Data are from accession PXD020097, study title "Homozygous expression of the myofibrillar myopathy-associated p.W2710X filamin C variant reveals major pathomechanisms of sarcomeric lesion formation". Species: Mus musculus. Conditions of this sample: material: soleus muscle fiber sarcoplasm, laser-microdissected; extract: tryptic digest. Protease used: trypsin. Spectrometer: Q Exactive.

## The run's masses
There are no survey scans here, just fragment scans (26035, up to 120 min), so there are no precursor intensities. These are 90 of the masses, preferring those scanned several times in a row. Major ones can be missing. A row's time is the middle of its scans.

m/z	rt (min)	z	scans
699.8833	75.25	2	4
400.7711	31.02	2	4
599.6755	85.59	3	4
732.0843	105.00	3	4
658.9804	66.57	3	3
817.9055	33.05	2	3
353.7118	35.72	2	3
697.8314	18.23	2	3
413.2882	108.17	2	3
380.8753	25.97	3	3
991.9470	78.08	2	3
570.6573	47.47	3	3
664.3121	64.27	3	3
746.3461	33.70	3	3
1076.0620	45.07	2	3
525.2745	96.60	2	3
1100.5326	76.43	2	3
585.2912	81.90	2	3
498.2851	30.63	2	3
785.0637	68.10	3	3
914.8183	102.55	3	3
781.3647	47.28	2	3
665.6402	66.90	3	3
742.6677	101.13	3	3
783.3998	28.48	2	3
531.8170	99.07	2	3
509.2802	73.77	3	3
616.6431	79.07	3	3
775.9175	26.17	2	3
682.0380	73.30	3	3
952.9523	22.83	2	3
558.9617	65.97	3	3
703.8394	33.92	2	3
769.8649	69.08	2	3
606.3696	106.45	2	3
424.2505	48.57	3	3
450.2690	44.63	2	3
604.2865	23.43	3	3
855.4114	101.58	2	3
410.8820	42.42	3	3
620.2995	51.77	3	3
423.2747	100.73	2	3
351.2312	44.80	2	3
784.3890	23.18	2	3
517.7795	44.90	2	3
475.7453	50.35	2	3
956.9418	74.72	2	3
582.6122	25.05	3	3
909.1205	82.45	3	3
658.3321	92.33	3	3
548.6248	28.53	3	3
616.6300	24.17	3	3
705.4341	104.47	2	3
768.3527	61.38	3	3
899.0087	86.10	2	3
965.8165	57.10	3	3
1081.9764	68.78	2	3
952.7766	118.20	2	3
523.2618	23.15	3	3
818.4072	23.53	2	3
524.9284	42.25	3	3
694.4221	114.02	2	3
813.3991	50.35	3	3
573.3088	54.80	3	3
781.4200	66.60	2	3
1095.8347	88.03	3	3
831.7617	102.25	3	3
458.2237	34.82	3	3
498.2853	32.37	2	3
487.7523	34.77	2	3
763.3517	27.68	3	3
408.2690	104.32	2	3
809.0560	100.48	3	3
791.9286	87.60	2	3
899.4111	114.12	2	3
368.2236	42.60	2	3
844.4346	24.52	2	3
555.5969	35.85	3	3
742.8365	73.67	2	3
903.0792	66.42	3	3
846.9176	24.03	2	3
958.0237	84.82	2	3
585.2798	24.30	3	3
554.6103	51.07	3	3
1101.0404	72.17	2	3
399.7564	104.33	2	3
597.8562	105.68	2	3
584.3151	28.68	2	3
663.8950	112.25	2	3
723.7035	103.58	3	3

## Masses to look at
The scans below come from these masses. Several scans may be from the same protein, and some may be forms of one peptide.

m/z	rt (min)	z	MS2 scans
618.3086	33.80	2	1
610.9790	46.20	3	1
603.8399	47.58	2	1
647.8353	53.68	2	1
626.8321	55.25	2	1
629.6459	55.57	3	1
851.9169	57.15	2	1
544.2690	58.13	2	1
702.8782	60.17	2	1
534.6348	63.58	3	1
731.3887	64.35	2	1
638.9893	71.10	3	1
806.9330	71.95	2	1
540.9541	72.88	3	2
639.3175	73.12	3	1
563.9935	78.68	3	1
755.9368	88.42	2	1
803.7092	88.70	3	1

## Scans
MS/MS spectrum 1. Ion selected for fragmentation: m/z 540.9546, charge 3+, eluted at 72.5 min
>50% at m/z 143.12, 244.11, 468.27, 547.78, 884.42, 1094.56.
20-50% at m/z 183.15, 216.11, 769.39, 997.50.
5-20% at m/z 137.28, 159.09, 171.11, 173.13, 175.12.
Peak annotations: {"y1+": 175.12, "y3+": 468.27, "y6+": 769.39, "y7+": 884.42, "y8+": 997.50, "y9+": 1094.56, "y9++": 547.78, "b2+": 171.11, "a2+": 143.12, "int GW-CO": 216.11, "int GW": 244.11, "W immonium": 159.09}
Ranking:
#1 GIGWIPLDSVDH(+57.02)VR (confidence 70%)

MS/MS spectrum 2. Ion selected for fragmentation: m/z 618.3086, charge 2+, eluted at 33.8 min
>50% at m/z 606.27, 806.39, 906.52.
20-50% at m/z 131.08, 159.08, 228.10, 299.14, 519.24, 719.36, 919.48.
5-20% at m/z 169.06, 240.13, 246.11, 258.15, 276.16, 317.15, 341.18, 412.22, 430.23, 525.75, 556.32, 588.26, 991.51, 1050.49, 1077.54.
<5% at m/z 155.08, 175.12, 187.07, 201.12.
Peak annotations: {"y2+": 276.16, "y5+": 519.24, "y6+": 606.27, "y7+": 719.36, "y8+": 806.39, "y9+": 919.48, "y11+": 1077.54, "b2+": 159.08, "b3+": 246.11, "b4+": 317.15, "b5+": 430.23, "y2-H2O+": 258.15, "y6-H2O+": 588.26, "b3-H2O+": 228.10, "b4-H2O+": 299.14, "b5-H2O+": 412.22, "a2+": 131.08, "int GE-H2O": 169.06, "int GE": 187.07, "int LS": 201.12}
Ranking:
#1 SASALSISGGEEK (confidence 99%)

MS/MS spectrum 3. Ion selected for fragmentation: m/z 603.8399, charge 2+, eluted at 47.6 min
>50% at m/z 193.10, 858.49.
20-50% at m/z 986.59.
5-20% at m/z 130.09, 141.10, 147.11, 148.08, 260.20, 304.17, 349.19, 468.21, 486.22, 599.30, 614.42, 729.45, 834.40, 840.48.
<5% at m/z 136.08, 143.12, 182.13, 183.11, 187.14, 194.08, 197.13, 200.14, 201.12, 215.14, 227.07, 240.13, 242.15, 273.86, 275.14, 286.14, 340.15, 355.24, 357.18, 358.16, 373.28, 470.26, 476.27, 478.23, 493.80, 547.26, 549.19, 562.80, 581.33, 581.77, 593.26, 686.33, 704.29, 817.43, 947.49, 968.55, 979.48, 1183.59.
Peak annotations: {"y1+": 147.11, "y2+": 260.20, "y3+": 373.28, "y5+": 614.42, "y6+": 729.45, "y7+": 858.49, "y8+": 986.59, "y8++": 493.80, "b2+": 349.19, "b3+": 478.23, "b4+": 593.26, "b6+": 834.40, "b7+": 947.49, "y1-NH3+": 130.09, "y7-H2O+": 840.48, "a1+": 193.10, "int LQ": 242.15, "int EDL-H2O": 340.15, "int LQI": 355.24, "int DLQ": 357.18, "int EDL": 358.16, "int DLQI": 470.26, "int EDLQ": 486.22, "Y immonium": 136.08}
Ranking:
#1 (+57.02)-YKEDLQILK (confidence 80%)

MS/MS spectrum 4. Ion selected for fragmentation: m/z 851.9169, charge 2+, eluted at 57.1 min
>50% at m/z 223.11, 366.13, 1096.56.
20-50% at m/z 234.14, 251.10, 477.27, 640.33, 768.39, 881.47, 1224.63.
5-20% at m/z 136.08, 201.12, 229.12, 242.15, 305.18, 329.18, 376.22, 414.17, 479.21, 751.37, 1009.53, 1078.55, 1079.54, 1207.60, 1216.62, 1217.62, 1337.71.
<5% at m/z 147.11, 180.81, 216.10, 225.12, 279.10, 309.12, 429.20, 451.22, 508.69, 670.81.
Peak annotations: {"y1+": 147.11, "y2+": 234.14, "y3+": 305.18, "y4+": 376.22, "y5+": 477.27, "y6+": 640.33, "y7+": 768.39, "y8+": 881.47, "y9+": 1009.53, "y10+": 1096.56, "y11+": 1224.63, "y12+": 1337.71, "b2+": 251.10, "b3+": 366.13, "b4+": 479.21, "y7-NH3+": 751.37, "y10-H2O+": 1078.55, "y10-NH3+": 1079.54, "y11-NH3+": 1207.60, "a2+": 223.11, "a4+": 451.22, "int DL-CO": 201.12, "int QS": 216.10, "int DL": 229.12, "int LQ": 242.15, "int YD": 279.10, "int LQS": 329.18, "Y immonium": 136.08}
Ranking:
#1 SYDLQSQLQYTAASK (confidence 99%)

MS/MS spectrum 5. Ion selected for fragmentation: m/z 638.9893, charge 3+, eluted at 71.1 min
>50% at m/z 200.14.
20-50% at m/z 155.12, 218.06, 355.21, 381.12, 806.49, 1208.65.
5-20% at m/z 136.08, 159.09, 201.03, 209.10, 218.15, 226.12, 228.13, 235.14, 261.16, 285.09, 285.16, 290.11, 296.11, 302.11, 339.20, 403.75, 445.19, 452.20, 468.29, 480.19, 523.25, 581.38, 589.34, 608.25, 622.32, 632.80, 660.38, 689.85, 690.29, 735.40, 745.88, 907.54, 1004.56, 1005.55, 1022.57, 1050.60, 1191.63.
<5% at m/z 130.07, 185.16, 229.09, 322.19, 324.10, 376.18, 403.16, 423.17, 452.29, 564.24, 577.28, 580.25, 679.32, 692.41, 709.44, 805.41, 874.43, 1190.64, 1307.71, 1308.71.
Peak annotations: {"y2+": 218.15, "y3+": 355.21, "y4+": 468.29, "y5+": 581.38, "y6+": 709.44, "y7+": 806.49, "y7++": 403.75, "y8+": 907.54, "y9+": 1022.57, "y10+": 1208.65, "y11+": 1307.71, "b2+": 228.13, "b3+": 285.16, "b4+": 445.19, "b5+": 608.25, "y6-NH3+": 692.41, "y9-H2O+": 1004.56, "a2+": 200.14, "a5+": 580.25, "int HA": 209.10, "int GC(+57.02)": 218.06, "int PQ": 226.12, "int C(+57.02)Y-CO": 296.11, "int WD": 302.11, "int LHA": 322.19, "int C(+57.02)Y": 324.10, "int PQI": 339.20, "int GC(+57.02)Y": 381.12, "int WDT": 403.16, "int C(+57.02)YV": 423.17, "int PQIL": 452.29, "int GC(+57.02)YV": 480.19, "int YVWD": 564.24, "int PQILH": 589.34, "int PQILHA": 660.38, "Y immonium": 136.08, "W immonium": 159.09, "y11+ isotope": 1308.71}
Ranking:
#1 (+57.02)-GIGC(+57.02)YVWDTPQILHAK (confidence 75%)

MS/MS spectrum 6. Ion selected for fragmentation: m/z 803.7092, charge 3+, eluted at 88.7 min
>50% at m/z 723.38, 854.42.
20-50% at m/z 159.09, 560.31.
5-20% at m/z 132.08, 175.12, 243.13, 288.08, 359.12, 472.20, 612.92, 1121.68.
Peak annotations: {"y1+": 175.12, "y5+": 560.31, "y6+": 723.38, "y7+": 854.42, "b3+": 288.08, "b4+": 359.12, "b5+": 472.20, "W immonium": 159.09}
Ranking:
#1 DGDAIVNAQAIDEGWMYGTVQR (confidence 90%)

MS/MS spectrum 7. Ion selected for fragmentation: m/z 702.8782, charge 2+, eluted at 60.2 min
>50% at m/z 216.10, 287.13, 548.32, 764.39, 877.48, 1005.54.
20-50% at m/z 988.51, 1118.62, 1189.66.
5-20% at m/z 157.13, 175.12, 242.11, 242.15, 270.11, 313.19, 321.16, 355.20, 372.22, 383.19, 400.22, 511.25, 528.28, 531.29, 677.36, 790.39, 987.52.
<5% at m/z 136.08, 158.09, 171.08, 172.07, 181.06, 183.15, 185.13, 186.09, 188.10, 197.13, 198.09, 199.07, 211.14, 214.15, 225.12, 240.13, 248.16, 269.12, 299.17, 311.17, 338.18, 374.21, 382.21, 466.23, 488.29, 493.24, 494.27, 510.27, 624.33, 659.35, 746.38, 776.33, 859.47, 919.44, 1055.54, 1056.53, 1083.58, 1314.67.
Peak annotations: {"y1+": 175.12, "y2+": 338.18, "y4+": 548.32, "y5+": 677.36, "y6+": 764.39, "y7+": 877.48, "y8+": 1005.54, "y9+": 1118.62, "y10+": 1189.66, "b2+": 216.10, "b3+": 287.13, "b4+": 400.22, "b5+": 528.28, "y1-NH3+": 158.09, "y2-NH3+": 321.16, "y4-NH3+": 531.29, "y5-H2O+": 659.35, "y6-H2O+": 746.38, "y7-H2O+": 859.47, "y8-H2O+": 987.52, "y8-NH3+": 988.51, "y8-H2O++": 494.27, "b2-H2O+": 198.09, "b2-NH3+": 199.07, "b3-H2O+": 269.12, "b3-NH3+": 270.11, "b4-H2O+": 382.21, "b4-NH3+": 383.19, "b5-H2O+": 510.27, "b5-NH3+": 511.25, "b6-NH3+": 624.33, "a2+": 188.10, "a4+": 372.22, "int AL-CO": 157.13, "int PL-CO": 183.15, "int AL": 185.13, "int NA": 186.09, "int PL": 211.14, "int LQ-CO": 214.15, "int LQ": 242.15, "int NAL": 299.17, "int ALQ": 313.19, "int PLY": 374.21, "Y immonium": 136.08}
Ranking:
#1 TNALQISEPLYR (confidence 99%)

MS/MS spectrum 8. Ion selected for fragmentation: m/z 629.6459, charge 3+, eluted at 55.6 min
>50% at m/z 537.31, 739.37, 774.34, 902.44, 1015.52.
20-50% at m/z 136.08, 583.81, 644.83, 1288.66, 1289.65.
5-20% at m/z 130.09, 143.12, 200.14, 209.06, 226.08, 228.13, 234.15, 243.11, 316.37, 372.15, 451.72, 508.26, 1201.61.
Peak annotations: {"y4+": 537.31, "y6+": 739.37, "y7+": 902.44, "y7++": 451.72, "y8+": 1015.52, "y8++": 508.26, "y10+": 1201.61, "y11+": 1288.66, "y11++": 644.83, "b2+": 243.11, "b3+": 372.15, "y1-NH3+": 130.09, "b2-NH3+": 226.08, "int NI-CO": 200.14, "int NI": 228.13, "Y immonium": 136.08}
Ranking:
#1 NQENISSVLYSDSFRK (confidence 99%)

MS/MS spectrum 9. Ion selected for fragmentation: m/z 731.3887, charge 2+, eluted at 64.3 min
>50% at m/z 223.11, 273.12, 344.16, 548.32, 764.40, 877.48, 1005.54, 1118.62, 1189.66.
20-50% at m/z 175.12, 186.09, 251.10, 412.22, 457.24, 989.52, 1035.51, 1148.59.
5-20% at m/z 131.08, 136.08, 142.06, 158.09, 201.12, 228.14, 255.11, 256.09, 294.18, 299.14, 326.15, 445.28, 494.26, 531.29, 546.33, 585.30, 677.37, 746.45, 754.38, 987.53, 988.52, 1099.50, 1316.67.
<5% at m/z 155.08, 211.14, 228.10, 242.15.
Compared with scan 7, this peptide measures about 57.02 Da heavier. Recurring here: that scan's y1+, y4+, y5+, y6+, y7+, y8+, y9+ and y10+. Moved by the same mass: scan 7's b2+ to 273.12, b3+ to 344.16, b4+ to 457.24, b5+ to 585.30.
Peak annotations: {"y1+": 175.12, "y4+": 548.32, "y5+": 677.37, "y6+": 764.40, "y7+": 877.48, "y8+": 1005.54, "y9+": 1118.62, "y10+": 1189.66, "b2+": 273.12, "b3+": 344.16, "b4+": 457.24, "b5+": 585.30, "y1-NH3+": 158.09, "y4-NH3+": 531.29, "y8-H2O+": 987.53, "y8-NH3+": 988.52, "b2-H2O+": 255.11, "b2-NH3+": 256.09, "b3-H2O+": 326.15, "a1+": 131.08, "int NA": 186.09, "int IS": 201.12, "int PL": 211.14, "int LQ": 242.15, "Y immonium": 136.08}
Ranking:
#1 (+57.02)-TNALQISEPLYR (confidence 65%)

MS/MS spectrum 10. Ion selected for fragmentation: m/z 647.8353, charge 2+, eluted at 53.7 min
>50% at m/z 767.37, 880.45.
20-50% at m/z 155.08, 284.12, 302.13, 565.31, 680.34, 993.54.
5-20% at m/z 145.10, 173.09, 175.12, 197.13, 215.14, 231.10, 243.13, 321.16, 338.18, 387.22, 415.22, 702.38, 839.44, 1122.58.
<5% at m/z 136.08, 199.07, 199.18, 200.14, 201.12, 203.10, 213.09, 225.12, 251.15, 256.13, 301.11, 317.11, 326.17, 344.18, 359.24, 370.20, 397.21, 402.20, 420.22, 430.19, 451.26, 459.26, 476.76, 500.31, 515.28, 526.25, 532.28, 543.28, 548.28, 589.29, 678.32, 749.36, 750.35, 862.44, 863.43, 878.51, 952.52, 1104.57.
Peak annotations: {"y1+": 175.12, "y2+": 338.18, "y3+": 451.26, "y4+": 565.31, "y5+": 680.34, "y6+": 767.37, "y7+": 880.45, "y8+": 993.54, "y9+": 1122.58, "b2+": 173.09, "b3+": 302.13, "b4+": 415.22, "y2-NH3+": 321.16, "y4-NH3+": 548.28, "y6-H2O+": 749.36, "y6-NH3+": 750.35, "y7-H2O+": 862.44, "y9-H2O+": 1104.57, "b2-H2O+": 155.08, "b3-H2O+": 284.12, "b4-H2O+": 397.21, "a2+": 145.10, "a4+": 387.22, "int LS": 201.12, "int TE-CO": 203.10, "int TE-H2O": 213.09, "int EI-CO": 215.14, "int EI-H2O": 225.12, "int TE": 231.10, "int EI": 243.13, "int SDN": 317.11, "int TEI-H2O": 326.17, "int TEI": 344.18, "int LSDN": 430.19, "Y immonium": 136.08}
Ranking:
#1 ATEILSDNIYR (confidence 99%)
Further peaks fit a co-eluting peptide: DTQLHLDDALR/2 at m/z 648.83, with y3+ 359.24, y5+ 589.29, y6+ 702.38, y7+ 839.44, y8+ 952.52

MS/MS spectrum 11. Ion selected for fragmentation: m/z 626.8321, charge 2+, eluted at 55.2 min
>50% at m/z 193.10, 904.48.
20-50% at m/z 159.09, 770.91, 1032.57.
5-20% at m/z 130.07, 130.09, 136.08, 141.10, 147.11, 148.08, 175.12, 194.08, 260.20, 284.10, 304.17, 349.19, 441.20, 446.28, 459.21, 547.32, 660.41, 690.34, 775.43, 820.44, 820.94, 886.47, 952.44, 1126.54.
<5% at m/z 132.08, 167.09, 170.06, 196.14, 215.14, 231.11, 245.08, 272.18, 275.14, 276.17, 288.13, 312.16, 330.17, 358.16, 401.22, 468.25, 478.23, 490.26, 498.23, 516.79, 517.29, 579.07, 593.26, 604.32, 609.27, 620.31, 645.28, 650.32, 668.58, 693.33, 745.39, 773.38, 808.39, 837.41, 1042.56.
Peak annotations: {"y1+": 147.11, "y2+": 260.20, "y3+": 446.28, "y4+": 547.32, "y5+": 660.41, "y6+": 775.43, "y7+": 904.48, "y8+": 1032.57, "y8++": 516.79, "b2+": 349.19, "b3+": 478.23, "b4+": 593.26, "y1-NH3+": 130.09, "y7-H2O+": 886.47, "a1+": 193.10, "int LT": 215.14, "int ED": 245.08, "int TW": 288.13, "int DLT-H2O": 312.16, "int DLT": 330.17, "int EDL": 358.16, "int LTW": 401.22, "int EDLT": 459.21, "Y immonium": 136.08, "W immonium": 159.09, "y8++ isotope": 517.29}
Ranking:
#1 (+57.02)-YKEDLTWLK (confidence 85%)

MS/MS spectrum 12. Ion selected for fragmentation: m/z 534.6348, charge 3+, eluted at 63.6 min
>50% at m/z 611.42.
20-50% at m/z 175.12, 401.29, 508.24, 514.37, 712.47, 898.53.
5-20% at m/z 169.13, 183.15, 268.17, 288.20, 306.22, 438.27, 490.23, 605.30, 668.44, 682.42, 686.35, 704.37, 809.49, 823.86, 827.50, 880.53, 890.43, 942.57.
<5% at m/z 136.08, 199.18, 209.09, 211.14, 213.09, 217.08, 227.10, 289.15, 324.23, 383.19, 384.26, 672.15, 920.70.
Peak annotations: {"y1+": 175.12, "y2+": 288.20, "y3+": 401.29, "y4+": 514.37, "y5+": 611.42, "y5++": 306.22, "y6+": 712.47, "y7+": 827.50, "y8+": 898.53, "b4+": 508.24, "b5+": 605.30, "b6+": 704.37, "b8+": 890.43, "y3-NH3+": 384.26, "y7-H2O+": 809.49, "y8-H2O+": 880.53, "b2-NH3+": 227.10, "b4-H2O+": 490.23, "b6-H2O+": 686.35, "int PI-CO": 183.15, "int PI": 211.14, "int DT": 217.08, "int PVA": 268.17, "int PIL": 324.23, "int PVAD": 383.19, "Y immonium": 136.08}
Ranking:
#1 DKYTPVADTPILIR (confidence 99%)

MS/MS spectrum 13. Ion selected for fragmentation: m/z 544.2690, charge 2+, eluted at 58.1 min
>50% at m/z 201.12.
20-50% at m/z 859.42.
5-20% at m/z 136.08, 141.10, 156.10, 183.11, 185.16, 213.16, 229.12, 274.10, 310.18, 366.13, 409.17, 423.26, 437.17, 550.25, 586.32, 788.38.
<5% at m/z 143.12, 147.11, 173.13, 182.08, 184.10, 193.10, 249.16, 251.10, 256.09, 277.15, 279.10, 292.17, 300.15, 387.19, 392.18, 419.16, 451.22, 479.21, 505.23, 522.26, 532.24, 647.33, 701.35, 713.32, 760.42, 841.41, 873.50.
Peak annotations: {"y1+": 147.11, "y2+": 310.18, "y3+": 423.26, "y4+": 586.32, "y5+": 701.35, "y6+": 788.38, "y7+": 859.42, "b2+": 229.12, "b3+": 300.15, "b4+": 387.19, "y2-H2O+": 292.17, "y7-H2O+": 841.41, "a2+": 201.12, "int YL-CO": 249.16, "int DY-CO": 251.10, "int ASD-H2O": 256.09, "int ASD": 274.10, "int YL": 277.15, "int DY": 279.10, "int SDY": 366.13, "int DYL": 392.18, "int ASDY": 437.17, "int SDYL": 479.21, "Y immonium": 136.08}
Ranking:
#1 DIASDYLYK (confidence 99%)

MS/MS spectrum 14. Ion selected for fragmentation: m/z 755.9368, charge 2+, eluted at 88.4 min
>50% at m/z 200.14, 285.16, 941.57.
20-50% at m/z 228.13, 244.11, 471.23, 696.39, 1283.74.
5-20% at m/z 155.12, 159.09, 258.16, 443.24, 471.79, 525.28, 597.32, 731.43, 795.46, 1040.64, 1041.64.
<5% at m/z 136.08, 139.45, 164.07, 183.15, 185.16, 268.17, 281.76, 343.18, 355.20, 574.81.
Peak annotations: {"y7+": 731.43, "y9+": 941.57, "y10+": 1040.64, "y12+": 1283.74, "b2+": 228.13, "b3+": 285.16, "b4+": 471.23, "a2+": 200.14, "a4+": 443.24, "int GW": 244.11, "int PIG": 268.17, "int GWV": 343.18, "int PIGS": 355.20, "int PIGSLE": 597.32, "W immonium": 159.09, "y10+ isotope": 1041.64}
Ranking:
#1 (+57.02)-GIGWVPIGSLEVVK (confidence 35%)

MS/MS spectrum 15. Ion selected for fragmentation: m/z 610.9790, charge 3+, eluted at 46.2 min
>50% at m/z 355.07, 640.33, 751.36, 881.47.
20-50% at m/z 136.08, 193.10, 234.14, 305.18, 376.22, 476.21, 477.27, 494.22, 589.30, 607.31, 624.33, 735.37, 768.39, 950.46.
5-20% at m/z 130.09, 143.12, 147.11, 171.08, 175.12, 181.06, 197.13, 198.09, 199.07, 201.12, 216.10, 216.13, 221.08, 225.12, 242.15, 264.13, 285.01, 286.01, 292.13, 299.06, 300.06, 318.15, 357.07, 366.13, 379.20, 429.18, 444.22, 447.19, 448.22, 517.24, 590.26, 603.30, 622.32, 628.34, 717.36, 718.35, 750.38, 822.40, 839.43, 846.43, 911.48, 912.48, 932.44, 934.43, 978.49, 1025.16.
Compared with scan 4, this peptide measures about 128.10 Da heavier. The peaks in common include that scan's y1+, y2+, y3+, y4+, y5+, y6+, y7+ and y8+. Shifted by that mass: scan 4's b2+ to 379.20 (b3+ here), b3+ to 494.22 (b4+ here), b4+ to 607.31 (b5+ here).
Peak annotations: {"y1+": 147.11, "y2+": 234.14, "y3+": 305.18, "y4+": 376.22, "y5+": 477.27, "y6+": 640.33, "y7+": 768.39, "y8+": 881.47, "b2+": 216.13, "b3+": 379.20, "b4+": 494.22, "b5+": 607.31, "b6+": 735.37, "b7+": 822.40, "b8+": 950.46, "y1-NH3+": 130.09, "y6-H2O+": 622.32, "y7-H2O+": 750.38, "y7-NH3+": 751.36, "b4-H2O+": 476.21, "b5-H2O+": 589.30, "b6-H2O+": 717.36, "b8-H2O+": 932.44, "int QS-H2O": 198.09, "int QS": 216.10, "int LQ": 242.15, "int QY-CO": 264.13, "int QY": 292.13, "int SYD": 366.13, "Y immonium": 136.08}
Ranking:
#1 KSYDLQSQLQYTAASK (confidence 99%)

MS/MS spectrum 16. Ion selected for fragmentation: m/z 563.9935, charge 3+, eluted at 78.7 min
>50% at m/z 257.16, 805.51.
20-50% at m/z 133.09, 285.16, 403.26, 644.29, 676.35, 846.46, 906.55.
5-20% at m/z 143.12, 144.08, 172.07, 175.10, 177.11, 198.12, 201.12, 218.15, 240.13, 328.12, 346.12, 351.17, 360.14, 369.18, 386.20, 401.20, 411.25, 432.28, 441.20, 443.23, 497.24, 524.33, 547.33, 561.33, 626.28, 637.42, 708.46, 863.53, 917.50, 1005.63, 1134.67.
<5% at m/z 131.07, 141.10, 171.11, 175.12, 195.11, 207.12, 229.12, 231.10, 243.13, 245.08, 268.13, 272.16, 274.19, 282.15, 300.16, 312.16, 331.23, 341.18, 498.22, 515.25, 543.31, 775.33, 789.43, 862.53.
Peak annotations: {"y1+": 175.12, "y2+": 274.19, "y3+": 411.25, "y4+": 524.33, "y5+": 637.42, "y6+": 708.46, "y7+": 805.51, "y7++": 403.26, "y8+": 906.55, "y9+": 1005.63, "y10+": 1134.67, "b1+": 172.07, "b2+": 285.16, "b3+": 386.20, "b4+": 443.23, "b2-NH3+": 268.13, "b3-NH3+": 369.18, "a1+": 144.08, "a2+": 257.16, "int GL-CO": 143.12, "int GL": 171.11, "int VT": 201.12, "int EV": 229.12, "int LE": 243.13, "int LTG": 272.16, "int GLE-H2O": 282.15, "int GLE": 300.16, "int TGLE": 401.20}
Ranking:
#1 (+57.02)-NLTGLEVTPALLHVR (confidence 90%)

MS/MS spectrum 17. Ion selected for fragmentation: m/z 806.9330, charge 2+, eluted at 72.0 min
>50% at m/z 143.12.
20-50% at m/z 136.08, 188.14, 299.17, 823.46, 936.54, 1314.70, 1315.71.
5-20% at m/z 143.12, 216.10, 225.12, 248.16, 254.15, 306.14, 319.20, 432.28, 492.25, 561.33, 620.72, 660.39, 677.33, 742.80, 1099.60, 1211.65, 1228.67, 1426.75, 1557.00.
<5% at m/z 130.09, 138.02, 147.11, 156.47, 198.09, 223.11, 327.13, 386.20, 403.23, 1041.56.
Peak annotations: {"y1+": 147.11, "y2+": 248.16, "y3+": 319.20, "y4+": 432.28, "y5+": 561.33, "y6+": 660.39, "y7+": 823.46, "y8+": 936.54, "y9+": 1099.60, "y11+": 1314.70, "b2+": 299.17, "b3+": 386.20, "b5+": 677.33, "y1-NH3+": 130.09, "a1+": 143.12, "int QS-H2O": 198.09, "int QS": 216.10, "int SQYL": 492.25, "Y immonium": 136.08, "y11+ isotope": 1315.71}
Ranking:
#1 (+57.02)-LQSQYLYVELATK (confidence 75%)

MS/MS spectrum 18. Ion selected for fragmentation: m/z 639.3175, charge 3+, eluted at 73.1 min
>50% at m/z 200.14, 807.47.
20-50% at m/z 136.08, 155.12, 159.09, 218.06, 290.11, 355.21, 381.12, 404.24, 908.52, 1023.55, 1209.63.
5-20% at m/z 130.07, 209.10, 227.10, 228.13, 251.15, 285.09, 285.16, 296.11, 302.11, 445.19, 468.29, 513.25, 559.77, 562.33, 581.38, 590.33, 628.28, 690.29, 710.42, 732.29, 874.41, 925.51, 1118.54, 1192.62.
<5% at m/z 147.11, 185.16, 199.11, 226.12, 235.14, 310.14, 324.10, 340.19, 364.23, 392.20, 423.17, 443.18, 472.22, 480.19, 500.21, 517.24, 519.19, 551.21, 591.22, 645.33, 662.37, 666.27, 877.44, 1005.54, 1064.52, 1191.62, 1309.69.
Peak annotations: {"y1+": 147.11, "y3+": 355.21, "y4+": 468.29, "y5+": 581.38, "y6+": 710.42, "y7+": 807.47, "y7++": 404.24, "y8+": 908.52, "y9+": 1023.55, "y10+": 1209.63, "b2+": 228.13, "b3+": 285.16, "b4+": 445.19, "y9-H2O+": 1005.54, "y10-H2O+": 1191.62, "a2+": 200.14, "int TP": 199.11, "int HA": 209.10, "int GC(+57.02)": 218.06, "int PE": 227.10, "int LH": 251.15, "int C(+57.02)Y-CO": 296.11, "int WD": 302.11, "int C(+57.02)Y": 324.10, "int PEI": 340.19, "int ILH": 364.23, "int GC(+57.02)Y": 381.12, "int C(+57.02)YV": 423.17, "int DTPE": 443.18, "int GC(+57.02)YV": 480.19, "int WDTP": 500.21, "int PEILH": 590.33, "Y immonium": 136.08, "W immonium": 159.09, "y10-H2O+ isotope": 1192.62}
Ranking:
#1 (+57.02)-GIGC(+57.02)YVWDTPEILHAK (confidence 70%)

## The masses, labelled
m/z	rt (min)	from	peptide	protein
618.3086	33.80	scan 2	SASALSISGGEEK	Neb
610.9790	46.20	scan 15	KSYDLQSQLQYTAASK	Neb
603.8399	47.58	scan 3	(+57.02)-YKEDLQILK (uncertain)	Neb, if the peptide is right
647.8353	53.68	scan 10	ATEILSDNIYR	Neb
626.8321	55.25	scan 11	(+57.02)-YKEDLTWLK	Neb
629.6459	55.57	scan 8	NQENISSVLYSDSFRK	Neb
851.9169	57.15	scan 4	SYDLQSQLQYTAASK	Neb
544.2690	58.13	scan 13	DIASDYLYK	Neb
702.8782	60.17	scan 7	TNALQISEPLYR	Neb
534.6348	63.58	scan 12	DKYTPVADTPILIR	Neb
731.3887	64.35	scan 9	(+57.02)-TNALQISEPLYR (uncertain)	Neb, if the peptide is right
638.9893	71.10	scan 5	(+57.02)-GIGC(+57.02)YVWDTPQILHAK (uncertain)	Neb, if the peptide is right
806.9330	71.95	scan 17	(+57.02)-LQSQYLYVELATK (uncertain)	Neb, if the peptide is right
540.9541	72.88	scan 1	GIGWIPLDSVDH(+57.02)VR (uncertain)	Neb, if the peptide is right
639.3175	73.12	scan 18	(+57.02)-GIGC(+57.02)YVWDTPEILHAK (uncertain)	Neb, if the peptide is right
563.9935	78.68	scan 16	(+57.02)-NLTGLEVTPALLHVR	Neb
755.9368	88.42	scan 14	(+57.02)-GIGWVPIGSLEVVK (only a guess)	Neb, if the peptide is right
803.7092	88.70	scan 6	DGDAIVNAQAIDEGWMYGTVQR	Neb

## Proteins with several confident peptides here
- Scans 2, 4, 6, 7, 8, 10, 11, 12, 13, 15 and 16: 11 peptides of Nebulin (Neb, A0A571BF46). These scans cover residues 3648-3658, 4409-4420, 4483-4491, 5348-5363, 5964-5977, 6060-6068, 6673-6687, 7210-7225, 7357-7369 and 7452-7473 of its 7488 residues. Scans 1, 3, 5, 9, 14, 17 and 18 may belong here too.